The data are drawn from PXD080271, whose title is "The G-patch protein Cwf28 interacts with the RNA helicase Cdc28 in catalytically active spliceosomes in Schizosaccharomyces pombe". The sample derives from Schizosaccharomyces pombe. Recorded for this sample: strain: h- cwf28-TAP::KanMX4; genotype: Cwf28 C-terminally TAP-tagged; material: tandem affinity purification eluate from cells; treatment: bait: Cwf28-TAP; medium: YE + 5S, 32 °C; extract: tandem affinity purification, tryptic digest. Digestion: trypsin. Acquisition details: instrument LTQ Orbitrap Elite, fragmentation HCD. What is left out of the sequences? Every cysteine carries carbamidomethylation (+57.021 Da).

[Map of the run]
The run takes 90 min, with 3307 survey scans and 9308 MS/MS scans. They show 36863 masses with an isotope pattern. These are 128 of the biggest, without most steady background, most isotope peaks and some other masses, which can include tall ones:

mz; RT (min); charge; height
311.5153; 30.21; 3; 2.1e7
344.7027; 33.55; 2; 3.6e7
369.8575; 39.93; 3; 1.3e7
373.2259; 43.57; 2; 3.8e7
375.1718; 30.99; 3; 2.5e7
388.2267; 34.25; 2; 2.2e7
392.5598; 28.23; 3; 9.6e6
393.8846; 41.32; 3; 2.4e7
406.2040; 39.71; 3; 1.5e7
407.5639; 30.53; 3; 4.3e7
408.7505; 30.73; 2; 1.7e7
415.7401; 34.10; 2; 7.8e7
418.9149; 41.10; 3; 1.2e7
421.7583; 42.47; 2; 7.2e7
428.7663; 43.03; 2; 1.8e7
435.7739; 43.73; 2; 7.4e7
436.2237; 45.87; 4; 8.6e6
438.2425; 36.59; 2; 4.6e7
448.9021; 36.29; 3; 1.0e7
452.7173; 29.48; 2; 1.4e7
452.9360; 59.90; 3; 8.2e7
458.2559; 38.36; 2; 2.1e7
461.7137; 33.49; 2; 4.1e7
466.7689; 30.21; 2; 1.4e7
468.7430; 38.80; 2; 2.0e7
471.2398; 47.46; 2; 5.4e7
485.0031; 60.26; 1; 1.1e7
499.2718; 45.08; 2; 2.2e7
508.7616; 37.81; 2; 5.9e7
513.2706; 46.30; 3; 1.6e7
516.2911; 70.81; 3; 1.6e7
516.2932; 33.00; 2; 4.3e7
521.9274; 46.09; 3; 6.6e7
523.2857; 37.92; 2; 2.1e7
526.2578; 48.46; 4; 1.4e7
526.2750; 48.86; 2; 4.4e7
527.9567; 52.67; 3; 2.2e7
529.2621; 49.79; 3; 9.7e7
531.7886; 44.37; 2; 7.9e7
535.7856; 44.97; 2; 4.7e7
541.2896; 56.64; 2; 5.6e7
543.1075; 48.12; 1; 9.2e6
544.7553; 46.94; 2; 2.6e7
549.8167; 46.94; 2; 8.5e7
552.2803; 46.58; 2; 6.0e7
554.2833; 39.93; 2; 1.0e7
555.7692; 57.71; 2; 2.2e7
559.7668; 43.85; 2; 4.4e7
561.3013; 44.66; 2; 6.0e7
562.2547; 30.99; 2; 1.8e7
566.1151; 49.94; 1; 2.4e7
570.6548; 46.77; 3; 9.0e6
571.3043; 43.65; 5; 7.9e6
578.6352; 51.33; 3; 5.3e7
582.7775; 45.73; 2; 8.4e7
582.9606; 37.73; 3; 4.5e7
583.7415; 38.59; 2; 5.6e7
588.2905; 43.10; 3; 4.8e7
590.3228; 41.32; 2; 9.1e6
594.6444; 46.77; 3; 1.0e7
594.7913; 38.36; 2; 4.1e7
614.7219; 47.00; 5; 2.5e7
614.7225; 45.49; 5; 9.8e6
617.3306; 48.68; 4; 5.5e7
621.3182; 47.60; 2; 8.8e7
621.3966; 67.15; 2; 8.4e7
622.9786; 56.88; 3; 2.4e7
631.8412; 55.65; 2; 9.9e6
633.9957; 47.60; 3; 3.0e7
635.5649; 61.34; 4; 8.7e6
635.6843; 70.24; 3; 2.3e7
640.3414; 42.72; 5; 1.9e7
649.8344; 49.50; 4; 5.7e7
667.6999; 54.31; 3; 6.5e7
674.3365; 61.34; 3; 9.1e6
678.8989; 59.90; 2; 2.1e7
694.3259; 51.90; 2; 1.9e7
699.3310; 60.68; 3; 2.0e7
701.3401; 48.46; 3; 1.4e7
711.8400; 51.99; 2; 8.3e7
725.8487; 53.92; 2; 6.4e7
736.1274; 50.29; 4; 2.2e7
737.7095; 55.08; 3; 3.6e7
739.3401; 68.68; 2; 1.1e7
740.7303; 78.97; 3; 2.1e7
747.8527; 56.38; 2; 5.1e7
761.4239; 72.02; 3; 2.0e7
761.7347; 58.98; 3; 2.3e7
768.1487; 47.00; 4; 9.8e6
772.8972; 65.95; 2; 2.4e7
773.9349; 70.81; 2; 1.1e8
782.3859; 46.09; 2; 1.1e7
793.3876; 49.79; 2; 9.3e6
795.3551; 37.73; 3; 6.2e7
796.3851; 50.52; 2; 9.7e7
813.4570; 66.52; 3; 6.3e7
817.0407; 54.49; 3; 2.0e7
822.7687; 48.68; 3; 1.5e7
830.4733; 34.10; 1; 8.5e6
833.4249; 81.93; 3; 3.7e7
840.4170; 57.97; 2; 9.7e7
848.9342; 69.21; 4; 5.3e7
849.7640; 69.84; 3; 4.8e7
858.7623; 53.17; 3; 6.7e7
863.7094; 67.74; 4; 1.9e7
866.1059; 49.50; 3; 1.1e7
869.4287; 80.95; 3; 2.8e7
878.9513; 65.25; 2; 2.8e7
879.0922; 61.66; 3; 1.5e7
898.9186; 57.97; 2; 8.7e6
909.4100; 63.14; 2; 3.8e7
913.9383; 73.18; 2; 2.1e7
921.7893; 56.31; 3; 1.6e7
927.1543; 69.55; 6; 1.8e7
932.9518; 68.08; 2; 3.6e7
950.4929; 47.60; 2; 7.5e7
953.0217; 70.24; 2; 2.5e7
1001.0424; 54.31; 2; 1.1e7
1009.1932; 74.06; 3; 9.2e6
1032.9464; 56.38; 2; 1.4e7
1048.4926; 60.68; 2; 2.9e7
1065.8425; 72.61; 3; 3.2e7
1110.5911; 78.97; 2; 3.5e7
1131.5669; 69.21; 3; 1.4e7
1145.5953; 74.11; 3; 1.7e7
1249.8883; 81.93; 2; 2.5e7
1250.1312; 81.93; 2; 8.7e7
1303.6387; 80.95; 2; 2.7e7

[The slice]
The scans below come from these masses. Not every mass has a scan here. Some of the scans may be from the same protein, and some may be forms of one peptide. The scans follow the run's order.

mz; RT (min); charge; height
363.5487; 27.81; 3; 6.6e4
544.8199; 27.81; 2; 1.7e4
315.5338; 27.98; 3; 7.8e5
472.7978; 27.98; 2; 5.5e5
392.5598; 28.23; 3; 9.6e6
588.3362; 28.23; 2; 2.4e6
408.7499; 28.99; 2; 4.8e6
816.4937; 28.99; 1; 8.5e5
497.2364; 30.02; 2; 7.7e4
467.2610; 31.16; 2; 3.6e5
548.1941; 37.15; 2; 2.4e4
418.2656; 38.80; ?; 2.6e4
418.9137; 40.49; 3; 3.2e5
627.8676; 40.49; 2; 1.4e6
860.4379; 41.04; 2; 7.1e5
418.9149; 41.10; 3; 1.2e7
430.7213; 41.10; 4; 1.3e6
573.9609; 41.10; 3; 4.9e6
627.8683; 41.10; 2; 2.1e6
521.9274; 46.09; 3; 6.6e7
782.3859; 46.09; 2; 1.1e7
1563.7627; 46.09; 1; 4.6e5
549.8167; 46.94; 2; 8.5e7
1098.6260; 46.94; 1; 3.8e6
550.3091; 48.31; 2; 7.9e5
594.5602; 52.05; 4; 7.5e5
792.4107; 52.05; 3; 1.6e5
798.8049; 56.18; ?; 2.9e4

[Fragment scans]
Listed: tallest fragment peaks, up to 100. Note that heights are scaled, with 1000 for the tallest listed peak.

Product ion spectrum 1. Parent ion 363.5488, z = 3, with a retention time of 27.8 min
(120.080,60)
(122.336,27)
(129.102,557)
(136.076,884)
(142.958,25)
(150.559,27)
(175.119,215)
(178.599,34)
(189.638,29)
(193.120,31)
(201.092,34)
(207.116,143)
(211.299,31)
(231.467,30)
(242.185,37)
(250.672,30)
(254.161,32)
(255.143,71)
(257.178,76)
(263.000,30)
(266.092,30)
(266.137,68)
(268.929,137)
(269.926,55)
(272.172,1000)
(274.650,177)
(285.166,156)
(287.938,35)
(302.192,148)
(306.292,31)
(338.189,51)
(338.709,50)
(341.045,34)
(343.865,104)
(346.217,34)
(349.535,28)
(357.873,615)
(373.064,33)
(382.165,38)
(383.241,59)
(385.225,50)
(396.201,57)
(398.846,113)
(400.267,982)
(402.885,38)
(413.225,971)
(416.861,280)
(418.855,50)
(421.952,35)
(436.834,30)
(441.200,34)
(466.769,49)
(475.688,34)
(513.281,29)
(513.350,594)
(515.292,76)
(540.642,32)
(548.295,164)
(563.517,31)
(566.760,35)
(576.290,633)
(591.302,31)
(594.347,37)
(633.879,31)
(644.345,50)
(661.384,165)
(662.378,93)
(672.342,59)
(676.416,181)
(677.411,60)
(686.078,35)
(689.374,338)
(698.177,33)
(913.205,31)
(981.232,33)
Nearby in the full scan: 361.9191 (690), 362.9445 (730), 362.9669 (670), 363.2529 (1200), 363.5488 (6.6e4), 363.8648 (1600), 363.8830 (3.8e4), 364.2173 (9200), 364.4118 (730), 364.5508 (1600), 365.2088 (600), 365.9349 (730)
Interpretation: RQQYLKPR
Conf.: 99%
Other possibilities: n/a
Source protein: Pre-mRNA-splicing factor ATP-dependent RNA helicase-like protein cdc28 (cdc28, Q10752)
Marked peaks: 272.172 [y2], 400.267 [y3], 413.225 [b3], 136.076 [imm(Y)], 576.290 [b4], 357.873 [parent-NH3 3+], 513.350 [y4], 689.374 [b5], 175.119 [y1], 676.416 [y5], 548.295 [a4], 285.166 [b2], 207.116 [b3 2+], 257.178 [y4 2+], 255.143 [y2-NH3], 672.342 [b5-NH3], 383.241 [y3-NH3], 396.201 [b3-NH3], 338.709 [y5 2+], 385.225 [a3], 466.769 [y7 2+], 242.185 [int LK], 254.161 [y2-H2O]

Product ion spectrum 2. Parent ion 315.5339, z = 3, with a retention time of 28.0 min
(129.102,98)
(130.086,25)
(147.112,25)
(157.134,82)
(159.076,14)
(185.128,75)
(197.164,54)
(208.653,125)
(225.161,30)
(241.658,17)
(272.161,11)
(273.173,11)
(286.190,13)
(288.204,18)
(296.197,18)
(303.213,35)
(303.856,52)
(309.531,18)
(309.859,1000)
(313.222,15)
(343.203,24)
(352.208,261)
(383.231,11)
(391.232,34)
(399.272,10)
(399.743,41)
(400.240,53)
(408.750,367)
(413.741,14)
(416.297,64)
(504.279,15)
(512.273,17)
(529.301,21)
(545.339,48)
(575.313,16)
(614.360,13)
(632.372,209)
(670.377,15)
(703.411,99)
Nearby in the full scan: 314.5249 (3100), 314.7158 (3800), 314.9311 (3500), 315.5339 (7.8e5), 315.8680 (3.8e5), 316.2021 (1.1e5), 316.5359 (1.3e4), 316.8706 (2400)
Interpretation: KLASELRK
Conf.: 99%
Other possibilities: n/a
Source protein: Pre-mRNA-splicing factor ATP-dependent RNA helicase-like protein cdc28 (cdc28, Q10752)
Marked peaks: 309.859 [parent-NH3 3+], 408.750 [y7 2+], 352.208 [y6 2+], 632.372 [y5], 208.653 [y3 2+], 703.411 [y6], 129.102 [y1-H2O], 157.134 [int LA-CO], 185.128 [int LA], 416.297 [y3], 400.240 [y7-NH3 2+], 545.339 [y4], 399.743 [b7 2+], 303.213 [y2], 391.232 [b7-NH3 2+], 225.161 [b2-NH3], 130.086 [y1-NH3], 147.112 [y1], 343.203 [y6-H2O 2+], 529.301 [b5], 309.531 [parent-H2O 3+], 296.197 [b3-NH3], 512.273 [b5-NH3], 313.222 [b3], 159.076 [int AS], 614.360 [y5-H2O], 286.190 [y2-NH3], 383.231 [b4-NH3], 272.161 [int LAS], 273.173 [y4 2+], 399.272 [y3-NH3]

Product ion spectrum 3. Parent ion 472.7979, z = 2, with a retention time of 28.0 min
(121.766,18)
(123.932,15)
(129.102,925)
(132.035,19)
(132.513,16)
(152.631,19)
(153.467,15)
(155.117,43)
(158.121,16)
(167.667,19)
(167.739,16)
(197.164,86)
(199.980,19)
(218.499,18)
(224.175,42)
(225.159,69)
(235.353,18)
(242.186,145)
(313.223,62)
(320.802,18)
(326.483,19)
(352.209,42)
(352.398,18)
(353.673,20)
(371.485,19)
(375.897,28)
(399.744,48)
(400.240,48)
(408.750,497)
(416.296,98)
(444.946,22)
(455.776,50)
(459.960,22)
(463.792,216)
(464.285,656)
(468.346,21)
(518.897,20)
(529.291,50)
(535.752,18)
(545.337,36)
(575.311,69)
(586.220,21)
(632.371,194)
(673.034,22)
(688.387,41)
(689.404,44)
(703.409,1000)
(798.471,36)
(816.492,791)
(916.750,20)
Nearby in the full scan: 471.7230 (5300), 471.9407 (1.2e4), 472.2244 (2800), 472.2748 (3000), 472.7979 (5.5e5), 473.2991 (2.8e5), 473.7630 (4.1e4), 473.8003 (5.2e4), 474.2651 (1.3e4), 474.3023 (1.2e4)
Same neutral mass as scan 2, in a different charge state and at about the same time. Recurring here: scan 2's b5, b7 2+, y3, y4, y5, y6, y6 2+ and y7 2+.
Interpretation: KLASELRK
Conf.: 99%
Other possibilities: n/a
Source protein: Pre-mRNA-splicing factor ATP-dependent RNA helicase-like protein cdc28 (cdc28, Q10752)
Marked peaks: 703.409 [y6], 129.102 [y1-H2O], 816.492 [y7], 464.285 [parent-NH3 2+], 408.750 [y7 2+], 463.792 [parent-H2O 2+], 632.371 [y5], 242.186 [b2], 416.296 [y3], 225.159 [b2-NH3], 313.223 [b3], 529.291 [b5], 399.744 [b7 2+], 400.240 [y7-NH3 2+], 352.209 [y6 2+], 224.175 [b2-H2O], 545.337 [y4]

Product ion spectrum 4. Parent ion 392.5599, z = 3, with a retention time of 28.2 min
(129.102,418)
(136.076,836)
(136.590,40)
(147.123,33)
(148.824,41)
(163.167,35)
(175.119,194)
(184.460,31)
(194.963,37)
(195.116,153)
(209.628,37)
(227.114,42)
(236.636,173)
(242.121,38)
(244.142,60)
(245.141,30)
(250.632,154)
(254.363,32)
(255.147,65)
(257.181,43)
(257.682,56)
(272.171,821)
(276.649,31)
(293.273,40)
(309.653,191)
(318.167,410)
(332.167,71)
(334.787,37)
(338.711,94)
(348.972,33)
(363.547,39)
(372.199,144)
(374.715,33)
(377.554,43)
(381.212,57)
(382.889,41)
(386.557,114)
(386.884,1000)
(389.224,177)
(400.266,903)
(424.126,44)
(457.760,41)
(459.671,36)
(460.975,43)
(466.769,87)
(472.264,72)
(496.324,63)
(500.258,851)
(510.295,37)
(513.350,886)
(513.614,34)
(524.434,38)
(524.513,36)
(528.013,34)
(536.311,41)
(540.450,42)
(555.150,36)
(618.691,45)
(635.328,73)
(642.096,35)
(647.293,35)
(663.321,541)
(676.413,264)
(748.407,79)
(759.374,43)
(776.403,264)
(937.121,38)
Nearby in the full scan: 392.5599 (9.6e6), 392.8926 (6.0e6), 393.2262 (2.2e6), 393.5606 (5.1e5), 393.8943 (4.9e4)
Relative to scan 1, this peptide measures about 87.03 Da heavier. Recurring here: scan 1's y1, y2, y3, y4, y4 2+, y5, y5 2+ and y7 2+. Shifted by that mass, divided by the ion's charge: that scan's b2 to 372.199 (b3 here), b3 to 500.258 (b4 here), b3 2+ to 250.632 (b4 2+ here), b4 to 663.321 (b5 here), b5 to 776.403 (b6 here).
Interpretation: SRQQYLKPR
Conf.: 99%
Other possibilities: n/a
Source protein: Pre-mRNA-splicing factor ATP-dependent RNA helicase-like protein cdc28 (cdc28, Q10752)
Marked peaks: 386.884 [parent-NH3 3+], 400.266 [y3], 513.350 [y4], 500.258 [b4], 136.076 [imm(Y)], 272.171 [y2], 663.321 [b5], 676.413 [y5], 776.403 [b6], 175.119 [y1], 250.632 [b4 2+], 372.199 [b3], 386.557 [parent-H2O 3+], 338.711 [y5 2+], 466.769 [y7 2+], 748.407 [a6], 635.328 [a5], 472.264 [a4], 332.167 [b5 2+], 255.147 [y2-NH3], 496.324 [y4-NH3], 244.142 [b2], 759.374 [b6-NH3], 257.181 [y4 2+], 227.114 [b2-NH3], 536.311 [y8-NH3 2+], 136.590 [y2 2+], 363.547 [y8 3+], 242.121 [b4-NH3 2+]

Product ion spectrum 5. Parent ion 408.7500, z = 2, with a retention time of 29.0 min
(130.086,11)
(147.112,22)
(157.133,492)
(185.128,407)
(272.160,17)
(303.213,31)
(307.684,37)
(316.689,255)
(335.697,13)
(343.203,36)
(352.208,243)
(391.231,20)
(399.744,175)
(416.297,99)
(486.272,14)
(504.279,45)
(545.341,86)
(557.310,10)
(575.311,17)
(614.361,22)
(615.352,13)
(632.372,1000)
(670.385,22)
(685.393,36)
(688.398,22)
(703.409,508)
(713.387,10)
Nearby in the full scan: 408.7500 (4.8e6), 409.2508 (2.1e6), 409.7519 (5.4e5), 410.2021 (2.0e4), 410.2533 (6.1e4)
Relative to scan 2, the neutral mass is about 128.09 Da lighter. The peaks in common include scan 2's y1, y2, y3, y4, y5, y6 and y6 2+. Moved by the same mass, divided by the ion's charge: scan 2's b3 to 185.128 (b2 here), b7 2+ to 335.697 (b6 2+ here).
Interpretation: LASELRK
Conf.: 99%
Other possibilities: n/a
Source protein: Pre-mRNA-splicing factor ATP-dependent RNA helicase-like protein cdc28 (cdc28, Q10752)
Marked peaks: 632.372 [y5], 703.409 [y6], 157.133 [a2], 185.128 [b2], 316.689 [y5 2+], 352.208 [y6 2+], 399.744 [parent-H2O 2+], 416.297 [y3], 545.341 [y4], 307.684 [y5-H2O 2+], 685.393 [y6-H2O], 343.203 [y6-H2O 2+], 303.213 [y2], 614.361 [y5-H2O], 670.385 [b6], 147.112 [y1], 272.160 [b3], 335.697 [b6 2+], 130.086 [y1-NH3]

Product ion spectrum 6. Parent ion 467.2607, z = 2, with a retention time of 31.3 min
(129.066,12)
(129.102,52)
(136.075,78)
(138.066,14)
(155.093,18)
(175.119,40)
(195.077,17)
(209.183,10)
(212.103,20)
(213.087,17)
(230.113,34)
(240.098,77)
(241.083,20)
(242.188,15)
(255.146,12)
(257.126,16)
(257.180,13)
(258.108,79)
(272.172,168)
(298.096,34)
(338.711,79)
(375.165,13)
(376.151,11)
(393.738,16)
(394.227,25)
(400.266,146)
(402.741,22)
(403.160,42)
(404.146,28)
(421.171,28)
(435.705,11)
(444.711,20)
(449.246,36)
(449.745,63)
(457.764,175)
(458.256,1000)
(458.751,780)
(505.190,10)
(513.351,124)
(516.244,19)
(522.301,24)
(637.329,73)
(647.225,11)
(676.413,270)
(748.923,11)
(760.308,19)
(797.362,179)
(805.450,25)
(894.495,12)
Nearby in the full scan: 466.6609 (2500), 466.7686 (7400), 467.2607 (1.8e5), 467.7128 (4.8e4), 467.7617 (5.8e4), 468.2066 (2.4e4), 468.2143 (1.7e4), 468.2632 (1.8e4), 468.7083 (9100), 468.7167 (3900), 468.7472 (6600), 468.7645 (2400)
Relative to scan 1, this peptide measures about 155.12 Da lighter. Shared peaks include scan 1's y1, y2, y3, y4, y4 2+, y5 and y5 2+. Shifted by that mass: scan 1's b3 to 258.108 (b2 here), b4 to 421.171 (b3 here).
Interpretation: QQ[Deamidated]YLKPR
Conf.: 70%
Other possibilities: Q[Deamidated]QYLKPR (30%)
The peaks do not settle the modification site.
Source protein: Pre-mRNA-splicing factor ATP-dependent RNA helicase-like protein cdc28 (cdc28, Q10752)
Marked peaks (first sequence): 458.256 [parent-H2O 2+], 458.751 [parent-NH3 2+], 676.413 [y5], 272.172 [y2], 400.266 [y3], 513.351 [y4], 338.711 [y5 2+], 258.108 [b2], 136.075 [imm(Y)], 240.098 [b2-H2O], 403.160 [b3-H2O], 175.119 [y1], 230.113 [a2], 404.146 [b3-NH3], 421.171 [b3], 805.450 [y6], 241.083 [b2-NH3], 516.244 [b4-H2O], 242.188 [int LK], 257.180 [y4 2+], 255.146 [y2-NH3]

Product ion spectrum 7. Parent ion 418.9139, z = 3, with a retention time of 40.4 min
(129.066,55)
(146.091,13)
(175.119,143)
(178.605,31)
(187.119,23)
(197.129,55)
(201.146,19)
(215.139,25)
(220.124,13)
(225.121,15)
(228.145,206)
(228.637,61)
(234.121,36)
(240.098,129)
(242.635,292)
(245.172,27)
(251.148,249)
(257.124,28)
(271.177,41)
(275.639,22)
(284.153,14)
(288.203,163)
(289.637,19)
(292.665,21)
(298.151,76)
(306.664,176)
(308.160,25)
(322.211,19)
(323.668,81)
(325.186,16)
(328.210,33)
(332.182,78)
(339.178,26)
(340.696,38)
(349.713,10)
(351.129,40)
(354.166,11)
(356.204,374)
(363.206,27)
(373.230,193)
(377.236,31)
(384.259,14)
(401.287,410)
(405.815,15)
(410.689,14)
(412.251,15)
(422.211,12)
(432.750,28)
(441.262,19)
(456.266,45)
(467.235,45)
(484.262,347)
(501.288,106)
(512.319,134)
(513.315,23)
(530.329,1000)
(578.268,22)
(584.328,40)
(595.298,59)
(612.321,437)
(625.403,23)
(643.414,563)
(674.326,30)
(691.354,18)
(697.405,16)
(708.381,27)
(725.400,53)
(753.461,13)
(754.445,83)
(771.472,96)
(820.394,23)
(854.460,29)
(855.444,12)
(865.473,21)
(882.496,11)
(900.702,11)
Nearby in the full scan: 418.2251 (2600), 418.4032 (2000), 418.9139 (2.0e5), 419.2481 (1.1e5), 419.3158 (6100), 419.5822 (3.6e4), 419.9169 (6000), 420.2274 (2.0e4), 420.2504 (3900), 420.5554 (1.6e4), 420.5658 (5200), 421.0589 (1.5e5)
Interpretation: RAQQQLEILR
Conf.: 99%
Other possibilities: n/a
Source protein: Pre-mRNA-splicing factor ATP-dependent RNA helicase-like protein cdc28 (cdc28, Q10752)
Marked peaks: 530.329 [y4], 643.414 [y5], 612.321 [b5], 401.287 [y3], 356.204 [b3], 484.262 [b4], 242.635 [b4 2+], 228.145 [b2], 306.664 [b5 2+], 288.203 [y2], 175.119 [y1], 512.319 [y4-H2O], 771.472 [y6], 754.445 [y6-NH3], 298.151 [b5-NH3 2+], 595.298 [b5-NH3], 725.400 [b6], 467.235 [b4-NH3], 456.266 [a4], 271.177 [y2-NH3], 584.328 [a5], 234.121 [b4-NH3 2+], 328.210 [a3], 178.605 [b3 2+], 377.236 [y6-H2O 2+], 257.124 [int QQ], 708.381 [b6-NH3], 363.206 [b6 2+], 339.178 [b3-NH3], 625.403 [y5-H2O], 441.262 [y7-H2O 2+], 201.146 [y3 2+], 322.211 [y5 2+], 697.405 [a6], 384.259 [y3-NH3], 753.461 [y6-H2O], 882.496 [y7-NH3]

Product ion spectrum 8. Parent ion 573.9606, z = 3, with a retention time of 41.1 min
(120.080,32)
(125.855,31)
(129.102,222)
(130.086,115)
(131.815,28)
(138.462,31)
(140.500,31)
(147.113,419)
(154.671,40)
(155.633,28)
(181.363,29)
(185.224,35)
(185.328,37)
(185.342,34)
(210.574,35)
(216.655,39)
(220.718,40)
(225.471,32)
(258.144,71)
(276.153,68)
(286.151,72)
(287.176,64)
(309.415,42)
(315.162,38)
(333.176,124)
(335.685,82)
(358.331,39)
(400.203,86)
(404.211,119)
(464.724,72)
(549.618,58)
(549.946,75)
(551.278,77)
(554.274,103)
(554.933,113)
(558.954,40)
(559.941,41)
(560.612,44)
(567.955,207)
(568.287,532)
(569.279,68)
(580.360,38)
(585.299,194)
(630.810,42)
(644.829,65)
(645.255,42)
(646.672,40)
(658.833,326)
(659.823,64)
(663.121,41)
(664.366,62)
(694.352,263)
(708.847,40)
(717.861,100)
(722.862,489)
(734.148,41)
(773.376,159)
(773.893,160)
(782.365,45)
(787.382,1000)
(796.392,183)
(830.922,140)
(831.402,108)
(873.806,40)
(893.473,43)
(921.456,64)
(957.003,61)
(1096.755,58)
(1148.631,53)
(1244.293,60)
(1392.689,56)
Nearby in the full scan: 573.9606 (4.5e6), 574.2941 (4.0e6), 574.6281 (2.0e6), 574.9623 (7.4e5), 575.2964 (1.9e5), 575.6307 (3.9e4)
Interpretation: REIRDEEQLFAGEK
Conf.: 99%
Other possibilities: n/a
Source protein: Pre-mRNA-splicing factor ATP-dependent RNA helicase-like protein cdc28 (cdc28, Q10752)
Marked peaks: 787.382 [b13 2+], 568.287 [parent-NH3 3+], 722.862 [b12 2+], 147.113 [y1], 658.833 [b10 2+], 694.352 [b11 2+], 129.102 [y1-H2O], 567.955 [parent-H2O 3+], 585.299 [b9 2+], 773.376 [y13-H2O 2+], 333.176 [y3], 404.211 [y4], 130.086 [y1-NH3], 717.861 [y12 2+], 400.203 [b6 2+], 335.685 [b5 2+], 551.278 [y5], 286.151 [b2], 464.724 [b7 2+], 258.144 [y2-H2O], 276.153 [y2], 921.456 [y8], 664.366 [y6], 782.365 [b6-NH3], 708.847 [y12-H2O 2+], 315.162 [y3-H2O], 120.080 [imm(F)]

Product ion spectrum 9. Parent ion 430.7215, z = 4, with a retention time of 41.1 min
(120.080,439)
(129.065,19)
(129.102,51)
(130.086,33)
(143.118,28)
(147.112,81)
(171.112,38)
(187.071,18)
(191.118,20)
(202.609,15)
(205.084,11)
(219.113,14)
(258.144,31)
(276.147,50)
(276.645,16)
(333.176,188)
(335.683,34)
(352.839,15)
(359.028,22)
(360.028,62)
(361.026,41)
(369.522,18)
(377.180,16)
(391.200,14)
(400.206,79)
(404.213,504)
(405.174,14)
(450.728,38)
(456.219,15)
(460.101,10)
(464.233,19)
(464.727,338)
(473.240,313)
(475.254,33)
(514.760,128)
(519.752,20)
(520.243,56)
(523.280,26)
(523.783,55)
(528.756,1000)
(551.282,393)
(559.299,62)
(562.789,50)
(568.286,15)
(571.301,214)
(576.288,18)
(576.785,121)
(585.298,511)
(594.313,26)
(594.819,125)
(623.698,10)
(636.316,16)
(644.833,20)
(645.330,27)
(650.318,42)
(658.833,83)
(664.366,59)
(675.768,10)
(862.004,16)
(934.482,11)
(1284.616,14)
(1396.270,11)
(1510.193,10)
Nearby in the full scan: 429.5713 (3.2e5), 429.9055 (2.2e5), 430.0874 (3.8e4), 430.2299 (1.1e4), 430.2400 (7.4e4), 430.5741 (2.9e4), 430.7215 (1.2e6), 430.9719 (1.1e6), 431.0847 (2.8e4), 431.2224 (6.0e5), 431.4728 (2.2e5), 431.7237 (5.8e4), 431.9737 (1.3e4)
The same neutral mass as scan 8, at another charge and at about the same time. Shared peaks include that scan's b7 2+, b9 2+, b10 2+, y1, y3, y4, y5 and y6.
Interpretation: REIRDEEQLFAGEK
Conf.: 99%
Other possibilities: n/a
Source protein: Pre-mRNA-splicing factor ATP-dependent RNA helicase-like protein cdc28 (cdc28, Q10752)
Marked peaks: 528.756 [b8 2+], 585.298 [b9 2+], 404.213 [y4], 120.080 [imm(F)], 551.282 [y5], 464.727 [b7 2+], 333.176 [y3], 576.785 [b9-NH3 2+], 658.833 [b10 2+], 147.112 [y1], 400.206 [b6 2+], 664.366 [y6], 520.243 [b8-NH3 2+], 129.102 [y1-H2O], 276.147 [y5 2+], 650.318 [b10-NH3 2+], 335.683 [b5 2+], 130.086 [y1-NH3], 258.144 [y2-H2O], 519.752 [b8-H2O 2+], 191.118 [b3-H2O 2+], 129.065 [int AG], 576.288 [b9-H2O 2+], 187.071 [int GE], 202.609 [y4 2+], 352.839 [b8 3+], 405.174 [int FAGE], 391.200 [b6-H2O 2+], 219.113 [int FA]

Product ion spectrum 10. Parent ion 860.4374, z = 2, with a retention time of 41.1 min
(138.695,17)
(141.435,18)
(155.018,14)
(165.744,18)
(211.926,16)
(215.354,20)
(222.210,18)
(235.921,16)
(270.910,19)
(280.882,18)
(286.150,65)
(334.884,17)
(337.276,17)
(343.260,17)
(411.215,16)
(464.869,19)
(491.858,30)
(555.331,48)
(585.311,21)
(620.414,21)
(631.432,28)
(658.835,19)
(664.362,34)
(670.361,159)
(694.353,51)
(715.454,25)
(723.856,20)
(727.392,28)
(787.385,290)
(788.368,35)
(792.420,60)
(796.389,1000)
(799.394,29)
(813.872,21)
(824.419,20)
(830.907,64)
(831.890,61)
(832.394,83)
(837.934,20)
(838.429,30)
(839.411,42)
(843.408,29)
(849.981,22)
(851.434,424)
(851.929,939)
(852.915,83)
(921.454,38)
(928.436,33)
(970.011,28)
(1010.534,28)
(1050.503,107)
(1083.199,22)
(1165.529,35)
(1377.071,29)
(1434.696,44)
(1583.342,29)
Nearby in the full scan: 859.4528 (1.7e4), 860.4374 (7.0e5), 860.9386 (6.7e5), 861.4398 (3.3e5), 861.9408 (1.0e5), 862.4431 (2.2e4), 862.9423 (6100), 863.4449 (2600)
Same neutral mass as scan 8, in a different charge state and at about the same time. Shared peaks include that scan's b2, b10 2+, b11 2+, b13 2+, y6 and y8.
Interpretation: REIRDEEQLFAGEK
Conf.: 99%
Other possibilities: n/a
Source protein: Pre-mRNA-splicing factor ATP-dependent RNA helicase-like protein cdc28 (cdc28, Q10752)
Marked peaks: 851.929 [parent-NH3 2+], 851.434 [parent-H2O 2+], 787.385 [b13 2+], 670.361 [b5], 1050.503 [y9], 286.150 [b2], 792.420 [y7], 694.353 [b11 2+], 555.331 [b4], 1434.696 [y12], 921.454 [y8], 1165.529 [y10], 664.362 [y6], 928.436 [b7], 799.394 [b6], 658.835 [b10 2+]

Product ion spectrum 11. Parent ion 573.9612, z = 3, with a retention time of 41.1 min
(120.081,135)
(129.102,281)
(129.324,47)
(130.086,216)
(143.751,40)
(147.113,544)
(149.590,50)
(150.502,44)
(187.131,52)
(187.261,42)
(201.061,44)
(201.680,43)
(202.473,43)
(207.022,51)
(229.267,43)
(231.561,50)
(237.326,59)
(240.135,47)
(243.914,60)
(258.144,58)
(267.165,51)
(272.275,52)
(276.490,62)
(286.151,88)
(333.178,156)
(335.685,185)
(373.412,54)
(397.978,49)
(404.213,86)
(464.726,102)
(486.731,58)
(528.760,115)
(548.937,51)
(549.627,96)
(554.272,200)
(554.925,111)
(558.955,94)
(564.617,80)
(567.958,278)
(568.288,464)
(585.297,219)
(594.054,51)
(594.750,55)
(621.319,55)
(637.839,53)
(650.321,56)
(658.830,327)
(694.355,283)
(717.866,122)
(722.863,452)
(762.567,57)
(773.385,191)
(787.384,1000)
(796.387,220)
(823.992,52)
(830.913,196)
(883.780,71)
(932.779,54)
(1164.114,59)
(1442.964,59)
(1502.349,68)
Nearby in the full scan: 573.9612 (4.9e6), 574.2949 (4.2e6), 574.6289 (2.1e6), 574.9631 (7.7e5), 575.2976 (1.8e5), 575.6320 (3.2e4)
Same neutral mass as scan 10, in a different charge state and at about the same time. Shared peaks include that scan's b2, b10 2+, b11 2+ and b13 2+.
Interpretation: REIRDEEQLFAGEK
Conf.: 99%
Other possibilities: n/a
Source protein: Pre-mRNA-splicing factor ATP-dependent RNA helicase-like protein cdc28 (cdc28, Q10752)
Marked peaks: 787.384 [b13 2+], 147.113 [y1], 568.288 [parent-NH3 3+], 722.863 [b12 2+], 658.830 [b10 2+], 694.355 [b11 2+], 129.102 [y1-H2O], 567.958 [parent-H2O 3+], 585.297 [b9 2+], 130.086 [y1-NH3], 773.385 [y13-H2O 2+], 335.685 [b5 2+], 333.178 [y3], 120.081 [imm(F)], 717.866 [y12 2+], 528.760 [b8 2+], 464.726 [b7 2+], 286.151 [b2], 404.213 [y4], 258.144 [y2-H2O], 650.321 [b10-NH3 2+]

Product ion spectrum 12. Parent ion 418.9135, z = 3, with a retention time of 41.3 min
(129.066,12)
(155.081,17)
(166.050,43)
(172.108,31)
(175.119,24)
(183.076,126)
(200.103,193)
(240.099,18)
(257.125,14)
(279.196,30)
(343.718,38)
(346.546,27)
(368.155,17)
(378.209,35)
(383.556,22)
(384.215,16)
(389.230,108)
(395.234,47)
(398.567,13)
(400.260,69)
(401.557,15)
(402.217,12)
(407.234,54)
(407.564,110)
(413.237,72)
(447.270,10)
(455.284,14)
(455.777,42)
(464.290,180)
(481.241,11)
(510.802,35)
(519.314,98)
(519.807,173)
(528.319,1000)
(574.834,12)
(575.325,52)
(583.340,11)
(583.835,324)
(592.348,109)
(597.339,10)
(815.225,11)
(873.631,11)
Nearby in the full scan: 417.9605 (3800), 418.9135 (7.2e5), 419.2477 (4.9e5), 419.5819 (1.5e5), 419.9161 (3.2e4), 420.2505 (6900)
Interpretation: AQQQLEILRR
Conf.: 99%
Other possibilities: n/a
Source protein: Pre-mRNA-splicing factor ATP-dependent RNA helicase-like protein cdc28 (cdc28, Q10752)
Marked peaks: 528.319 [y8 2+], 583.835 [y9-NH3 2+], 200.103 [b2], 464.290 [y7 2+], 519.807 [y8-NH3 2+], 183.076 [b2-NH3], 592.348 [y9 2+], 519.314 [y8-H2O 2+], 413.237 [parent-NH3 3+], 400.260 [y6 2+], 395.234 [y9 3+], 455.777 [y7-NH3 2+], 343.718 [y5 2+], 172.108 [a2], 279.196 [y4 2+], 175.119 [y1], 257.125 [int QQ], 455.284 [y7-H2O 2+], 583.340 [y9-H2O 2+]

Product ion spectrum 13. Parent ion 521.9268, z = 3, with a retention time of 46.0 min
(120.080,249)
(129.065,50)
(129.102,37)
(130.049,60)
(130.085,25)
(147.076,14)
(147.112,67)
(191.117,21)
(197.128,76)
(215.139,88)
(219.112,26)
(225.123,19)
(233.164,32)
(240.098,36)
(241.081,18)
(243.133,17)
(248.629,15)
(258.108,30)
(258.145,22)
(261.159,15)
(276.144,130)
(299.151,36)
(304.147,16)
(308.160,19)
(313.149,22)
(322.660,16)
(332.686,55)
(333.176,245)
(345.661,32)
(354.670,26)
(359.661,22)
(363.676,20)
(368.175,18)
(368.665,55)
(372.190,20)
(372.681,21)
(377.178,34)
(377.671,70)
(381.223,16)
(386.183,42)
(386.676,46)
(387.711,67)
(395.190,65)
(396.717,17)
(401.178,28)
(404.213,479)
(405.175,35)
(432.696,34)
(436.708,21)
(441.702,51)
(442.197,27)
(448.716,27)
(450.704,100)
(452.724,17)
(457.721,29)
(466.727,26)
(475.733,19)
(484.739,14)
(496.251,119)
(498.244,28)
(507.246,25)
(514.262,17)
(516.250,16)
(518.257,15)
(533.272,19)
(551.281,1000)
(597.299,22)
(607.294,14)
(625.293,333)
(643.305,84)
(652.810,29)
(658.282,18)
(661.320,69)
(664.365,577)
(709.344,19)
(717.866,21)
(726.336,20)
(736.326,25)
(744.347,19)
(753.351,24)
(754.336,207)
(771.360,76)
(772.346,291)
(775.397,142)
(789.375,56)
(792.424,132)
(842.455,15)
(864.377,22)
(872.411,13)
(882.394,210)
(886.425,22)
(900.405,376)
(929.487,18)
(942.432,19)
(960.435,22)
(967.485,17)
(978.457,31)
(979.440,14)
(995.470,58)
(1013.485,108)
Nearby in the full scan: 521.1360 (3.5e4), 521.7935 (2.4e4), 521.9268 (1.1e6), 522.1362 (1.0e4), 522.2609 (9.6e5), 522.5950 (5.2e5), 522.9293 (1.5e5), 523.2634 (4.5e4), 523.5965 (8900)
Compared with scan 9, the neutral mass is about 156.10 Da lighter. Shared peaks include scan 9's y1, y3, y4, y5, y5 2+ and y6. Shifted by that mass, divided by the ion's charge: that scan's b7 2+ to 386.676 (b6 2+ here), b8 2+ to 450.704 (b7 2+ here), b9 2+ to 507.246 (b8 2+ here).
Interpretation: EIRDEEQLFAGEK
Conf.: 99%
Other possibilities: n/a
Source protein: Pre-mRNA-splicing factor ATP-dependent RNA helicase-like protein cdc28 (cdc28, Q10752)
Marked peaks: 551.281 [y5], 664.365 [y6], 404.213 [y4], 900.405 [b7], 625.293 [b5-H2O], 772.346 [b6], 120.080 [imm(F)], 333.176 [y3], 882.394 [b7-H2O], 754.336 [b6-H2O], 775.397 [y7-NH3], 792.424 [y7], 276.144 [y5 2+], 496.251 [b4-H2O], 1013.485 [b8], 450.704 [b7 2+], 215.139 [a2], 643.305 [b5], 377.671 [b6-H2O 2+], 661.320 [y11 2+], 387.711 [y7-H2O 2+], 147.112 [y1], 995.470 [b8-H2O], 332.686 [y6 2+], 441.702 [b7-H2O 2+], 129.065 [int AG], 386.676 [b6 2+], 129.102 [y1-H2O], 240.098 [int EQ-H2O], 405.175 [int FAGE], 233.164 [int LF-CO], 258.108 [int EQ], 652.810 [y11-NH3 2+], 498.244 [b8-H2O 2+], 401.178 [int RDE], 442.197 [b7-NH3 2+], 219.112 [int FA], 507.246 [b8 2+], 130.085 [y1-NH3], 313.149 [b5-H2O 2+], 258.145 [y2-H2O], 191.117 [b3-H2O 2+], 717.866 [y12 2+], 225.123 [b2-H2O], 744.347 [a6], 533.272 [y5-H2O], 243.133 [b2], 514.262 [b4], 396.717 [y7 2+], 452.724 [y8-NH3 2+], 381.223 [b3-H2O], 516.250 [parent-NH3 3+], 248.629 [b4-H2O 2+], 518.257 [int EQLF], 261.159 [int LF], 607.294 [b10-H2O 2+], 872.411 [a7]

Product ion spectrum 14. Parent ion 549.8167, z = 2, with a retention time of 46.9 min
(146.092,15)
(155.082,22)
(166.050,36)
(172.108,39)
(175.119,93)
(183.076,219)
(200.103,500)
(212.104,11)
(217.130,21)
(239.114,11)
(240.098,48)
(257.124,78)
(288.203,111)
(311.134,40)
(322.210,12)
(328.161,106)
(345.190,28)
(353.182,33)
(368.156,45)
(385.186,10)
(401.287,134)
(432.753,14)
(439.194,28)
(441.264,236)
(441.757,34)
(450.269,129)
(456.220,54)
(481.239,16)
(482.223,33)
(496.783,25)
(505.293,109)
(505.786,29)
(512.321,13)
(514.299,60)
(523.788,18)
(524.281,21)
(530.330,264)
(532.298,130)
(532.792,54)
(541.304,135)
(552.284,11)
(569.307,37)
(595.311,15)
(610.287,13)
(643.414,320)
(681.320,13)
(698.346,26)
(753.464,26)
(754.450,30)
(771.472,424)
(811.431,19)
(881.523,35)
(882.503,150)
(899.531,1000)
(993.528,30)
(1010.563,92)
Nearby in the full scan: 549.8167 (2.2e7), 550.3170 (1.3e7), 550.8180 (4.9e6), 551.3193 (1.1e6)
Against scan 12, the neutral mass is about 156.10 Da lighter. The peaks in common include that scan's b2 and y1. Moved by the same mass, divided by the ion's charge: that scan's y6 2+ to 322.210 (y5 2+ here), y8 2+ to 450.269 (y7 2+ here), y9 2+ to 514.299 (y8 2+ here).
Interpretation: AQQQLEILR
Conf.: 99%
Other possibilities: n/a
Source protein: Pre-mRNA-splicing factor ATP-dependent RNA helicase-like protein cdc28 (cdc28, Q10752)
Marked peaks: 899.531 [y7], 200.103 [b2], 771.472 [y6], 643.414 [y5], 530.330 [y4], 441.264 [y7-H2O 2+], 183.076 [b2-NH3], 882.503 [y7-NH3], 541.304 [parent-NH3 2+], 401.287 [y3], 450.269 [y7 2+], 288.203 [y2], 505.293 [y8-H2O 2+], 328.161 [b3], 175.119 [y1], 1010.563 [y8-NH3], 257.124 [int QQ], 514.299 [y8 2+], 456.220 [b4], 311.134 [b3-NH3], 172.108 [a2], 569.307 [b5], 881.523 [y7-H2O], 441.757 [y7-NH3 2+], 754.450 [y6-NH3], 505.786 [y8-NH3 2+], 439.194 [b4-NH3], 753.464 [y6-H2O], 698.346 [b6], 811.431 [b7], 681.320 [b6-NH3], 512.321 [y4-H2O], 322.210 [y5 2+], 552.284 [b5-NH3], 385.186 [int QQQ]

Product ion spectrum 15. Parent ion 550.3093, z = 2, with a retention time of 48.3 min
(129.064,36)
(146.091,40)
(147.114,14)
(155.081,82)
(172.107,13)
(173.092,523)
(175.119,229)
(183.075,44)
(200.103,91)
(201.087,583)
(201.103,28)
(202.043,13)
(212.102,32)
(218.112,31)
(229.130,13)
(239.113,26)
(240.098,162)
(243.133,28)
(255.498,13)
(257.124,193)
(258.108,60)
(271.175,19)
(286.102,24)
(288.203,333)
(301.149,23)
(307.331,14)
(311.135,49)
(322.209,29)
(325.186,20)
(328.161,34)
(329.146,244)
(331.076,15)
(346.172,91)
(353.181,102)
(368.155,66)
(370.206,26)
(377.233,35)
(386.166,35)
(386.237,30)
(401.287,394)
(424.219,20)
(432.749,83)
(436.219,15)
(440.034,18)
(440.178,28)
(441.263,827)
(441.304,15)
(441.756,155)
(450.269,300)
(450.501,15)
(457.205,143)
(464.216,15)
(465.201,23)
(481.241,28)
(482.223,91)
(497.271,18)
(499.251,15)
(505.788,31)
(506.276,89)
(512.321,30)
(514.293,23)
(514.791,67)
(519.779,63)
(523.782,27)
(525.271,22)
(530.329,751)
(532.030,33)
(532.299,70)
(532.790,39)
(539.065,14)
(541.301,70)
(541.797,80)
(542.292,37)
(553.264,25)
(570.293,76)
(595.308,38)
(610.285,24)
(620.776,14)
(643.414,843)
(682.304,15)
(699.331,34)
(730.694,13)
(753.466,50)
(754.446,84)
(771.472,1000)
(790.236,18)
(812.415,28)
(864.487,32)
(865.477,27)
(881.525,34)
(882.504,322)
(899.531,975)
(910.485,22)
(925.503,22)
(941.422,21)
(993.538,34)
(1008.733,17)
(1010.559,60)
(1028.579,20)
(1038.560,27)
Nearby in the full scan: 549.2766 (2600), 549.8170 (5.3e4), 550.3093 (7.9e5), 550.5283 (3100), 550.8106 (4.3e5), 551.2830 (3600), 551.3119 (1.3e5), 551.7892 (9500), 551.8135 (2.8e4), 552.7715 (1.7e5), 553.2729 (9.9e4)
Relative to scan 14, the neutral mass is about 0.99 Da heavier. The peaks in common include that scan's y2, y3, y4, y5, y5 2+, y6, y7 and y7 2+. Shifted by that mass: scan 14's b2 to 201.087, b3 to 329.146, b4 to 457.205, b5 to 570.293, b6 to 699.331.
Interpretation: AQ[Deamidated]QQLEILR
Conf.: 99%
Other possibilities: n/a
Source protein: Pre-mRNA-splicing factor ATP-dependent RNA helicase-like protein cdc28 (cdc28, Q10752)
Marked peaks: 771.472 [y6], 899.531 [y7], 643.414 [y5], 441.263 [y7-H2O 2+], 530.329 [y4], 201.087 [b2], 173.092 [a2], 401.287 [y3], 288.203 [y2], 882.504 [y7-NH3], 450.269 [y7 2+], 329.146 [b3], 175.119 [y1], 257.124 [int QQ], 441.756 [y7-NH3 2+], 457.205 [b4], 506.276 [y8-NH3 2+], 754.446 [y6-NH3], 541.797 [parent-NH3 2+], 570.293 [b5], 541.301 [parent-H2O 2+], 514.791 [y8 2+], 1010.559 [y8-H2O], 258.108 [int Q[Deamidated]Q], 753.466 [y6-H2O], 311.135 [b3-H2O], 183.075 [b2-H2O], 542.292 [a5], 386.166 [int Q[Deamidated]QQ], 377.233 [y6-H2O 2+], 881.525 [y7-H2O], 699.331 [b6], 505.788 [y8-H2O 2+], 512.321 [y4-H2O], 386.237 [y6 2+], 322.209 [y5 2+], 812.415 [b7], 440.178 [b4-NH3], 243.133 [int LE], 370.206 [int QQL], 553.264 [b5-NH3], 301.149 [a3], 925.503 [b8], 1028.579 [y8], 271.175 [y2-NH3], 682.304 [b6-NH3], 499.251 [int Q[Deamidated]QQL], 229.130 [int QQ-CO]

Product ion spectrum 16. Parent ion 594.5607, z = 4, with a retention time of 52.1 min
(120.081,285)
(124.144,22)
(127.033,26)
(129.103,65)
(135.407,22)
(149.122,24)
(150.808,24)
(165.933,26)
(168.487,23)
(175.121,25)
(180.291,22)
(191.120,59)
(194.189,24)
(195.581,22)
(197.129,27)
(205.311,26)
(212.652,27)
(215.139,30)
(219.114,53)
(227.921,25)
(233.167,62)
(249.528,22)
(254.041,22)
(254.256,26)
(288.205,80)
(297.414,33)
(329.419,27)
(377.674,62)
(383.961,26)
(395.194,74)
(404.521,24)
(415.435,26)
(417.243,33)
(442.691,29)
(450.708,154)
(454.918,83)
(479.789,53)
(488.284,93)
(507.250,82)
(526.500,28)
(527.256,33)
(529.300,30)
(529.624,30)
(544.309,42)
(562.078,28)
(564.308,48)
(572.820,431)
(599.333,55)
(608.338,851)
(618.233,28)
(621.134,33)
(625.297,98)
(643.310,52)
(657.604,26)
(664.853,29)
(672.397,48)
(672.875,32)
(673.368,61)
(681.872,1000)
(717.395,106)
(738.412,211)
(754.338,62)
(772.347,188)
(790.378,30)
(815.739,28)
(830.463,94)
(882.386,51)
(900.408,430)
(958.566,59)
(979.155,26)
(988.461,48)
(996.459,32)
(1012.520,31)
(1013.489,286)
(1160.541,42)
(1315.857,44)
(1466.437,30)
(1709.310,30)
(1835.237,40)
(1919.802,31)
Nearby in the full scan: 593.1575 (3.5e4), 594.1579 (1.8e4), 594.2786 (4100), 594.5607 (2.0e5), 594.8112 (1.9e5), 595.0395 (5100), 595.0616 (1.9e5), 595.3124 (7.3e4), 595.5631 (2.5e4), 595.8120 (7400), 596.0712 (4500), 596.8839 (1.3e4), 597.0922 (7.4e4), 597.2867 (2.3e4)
Against scan 13, the neutral mass is about 811.46 Da heavier. Recurring here: that scan's b5, b6, b7, b7 2+, b8 and b8 2+. Shifted by that mass, divided by the ion's charge: scan 13's y1 to 958.566 (y8 here), y5 2+ to 681.872 (y12 2+ here), y6 2+ to 738.412 (y13 2+ here).
Interpretation: EIRDEEQLFAGEKLTQAEIR
Conf.: 99%
Other possibilities: n/a
Source protein: Pre-mRNA-splicing factor ATP-dependent RNA helicase-like protein cdc28 (cdc28, Q10752)
Marked peaks: 681.872 [y12 2+], 608.338 [y11 2+], 572.820 [y10 2+], 900.408 [b7], 1013.489 [b8], 120.081 [imm(F)], 738.412 [y13 2+], 772.347 [b6], 450.708 [b7 2+], 717.395 [y6], 625.297 [b5-H2O], 830.463 [y7], 488.284 [y4], 454.918 [y12 3+], 507.250 [b8 2+], 288.205 [y2], 377.674 [b6-H2O 2+], 754.338 [b6-H2O], 673.368 [y12-NH3 2+], 958.566 [y8], 191.120 [int FA-CO], 599.333 [y11-H2O 2+], 219.114 [int FA], 479.789 [y8 2+], 643.310 [b5], 882.386 [b7-H2O], 564.308 [y10-NH3 2+], 1160.541 [b9], 544.309 [y9 2+], 417.243 [y3], 672.875 [y12-H2O 2+], 996.459 [b8-NH3], 215.139 [a2], 175.121 [y1]

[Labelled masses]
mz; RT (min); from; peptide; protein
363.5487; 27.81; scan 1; RQQYLKPR; cdc28
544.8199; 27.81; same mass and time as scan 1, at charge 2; RQQYLKPR; cdc28
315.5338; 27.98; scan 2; KLASELRK; cdc28
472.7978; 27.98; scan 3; KLASELRK; cdc28
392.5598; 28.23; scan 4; SRQQYLKPR; cdc28
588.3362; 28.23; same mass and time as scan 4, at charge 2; SRQQYLKPR; cdc28
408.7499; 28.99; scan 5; LASELRK; cdc28
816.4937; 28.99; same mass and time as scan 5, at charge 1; LASELRK; cdc28
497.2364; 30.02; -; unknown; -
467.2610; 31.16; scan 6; QQ[Deamidated]YLKPR (site uncertain); cdc28
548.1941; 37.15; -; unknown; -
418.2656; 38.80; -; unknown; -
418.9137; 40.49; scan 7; RAQQQLEILR; cdc28
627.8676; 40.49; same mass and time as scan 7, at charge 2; RAQQQLEILR; cdc28
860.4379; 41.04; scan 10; REIRDEEQLFAGEK; cdc28
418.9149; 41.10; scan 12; AQQQLEILRR; cdc28
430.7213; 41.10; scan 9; REIRDEEQLFAGEK; cdc28
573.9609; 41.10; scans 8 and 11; REIRDEEQLFAGEK; cdc28
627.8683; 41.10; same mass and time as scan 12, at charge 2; AQQQLEILRR; cdc28
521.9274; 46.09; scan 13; EIRDEEQLFAGEK; cdc28
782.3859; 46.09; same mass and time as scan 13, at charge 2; EIRDEEQLFAGEK; cdc28
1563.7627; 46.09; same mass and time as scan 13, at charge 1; EIRDEEQLFAGEK; cdc28
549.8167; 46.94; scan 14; AQQQLEILR; cdc28
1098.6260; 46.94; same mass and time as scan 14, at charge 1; AQQQLEILR; cdc28
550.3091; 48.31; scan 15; AQ[Deamidated]QQLEILR; cdc28
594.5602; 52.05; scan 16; EIRDEEQLFAGEKLTQAEIR; cdc28
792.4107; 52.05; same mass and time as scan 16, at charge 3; EIRDEEQLFAGEKLTQAEIR; cdc28
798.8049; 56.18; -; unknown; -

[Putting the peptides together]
- Scans 1, 2, 3, 4, 5, 6, 7, 8, 9, 10, 11, 12, 13, 14, 15 and 16: 11 peptides of Pre-mRNA-splicing factor ATP-dependent RNA helicase-like protein cdc28 (cdc28, Q10752). These scans cover residues 230-237 and 239-277 of its 1055 residues.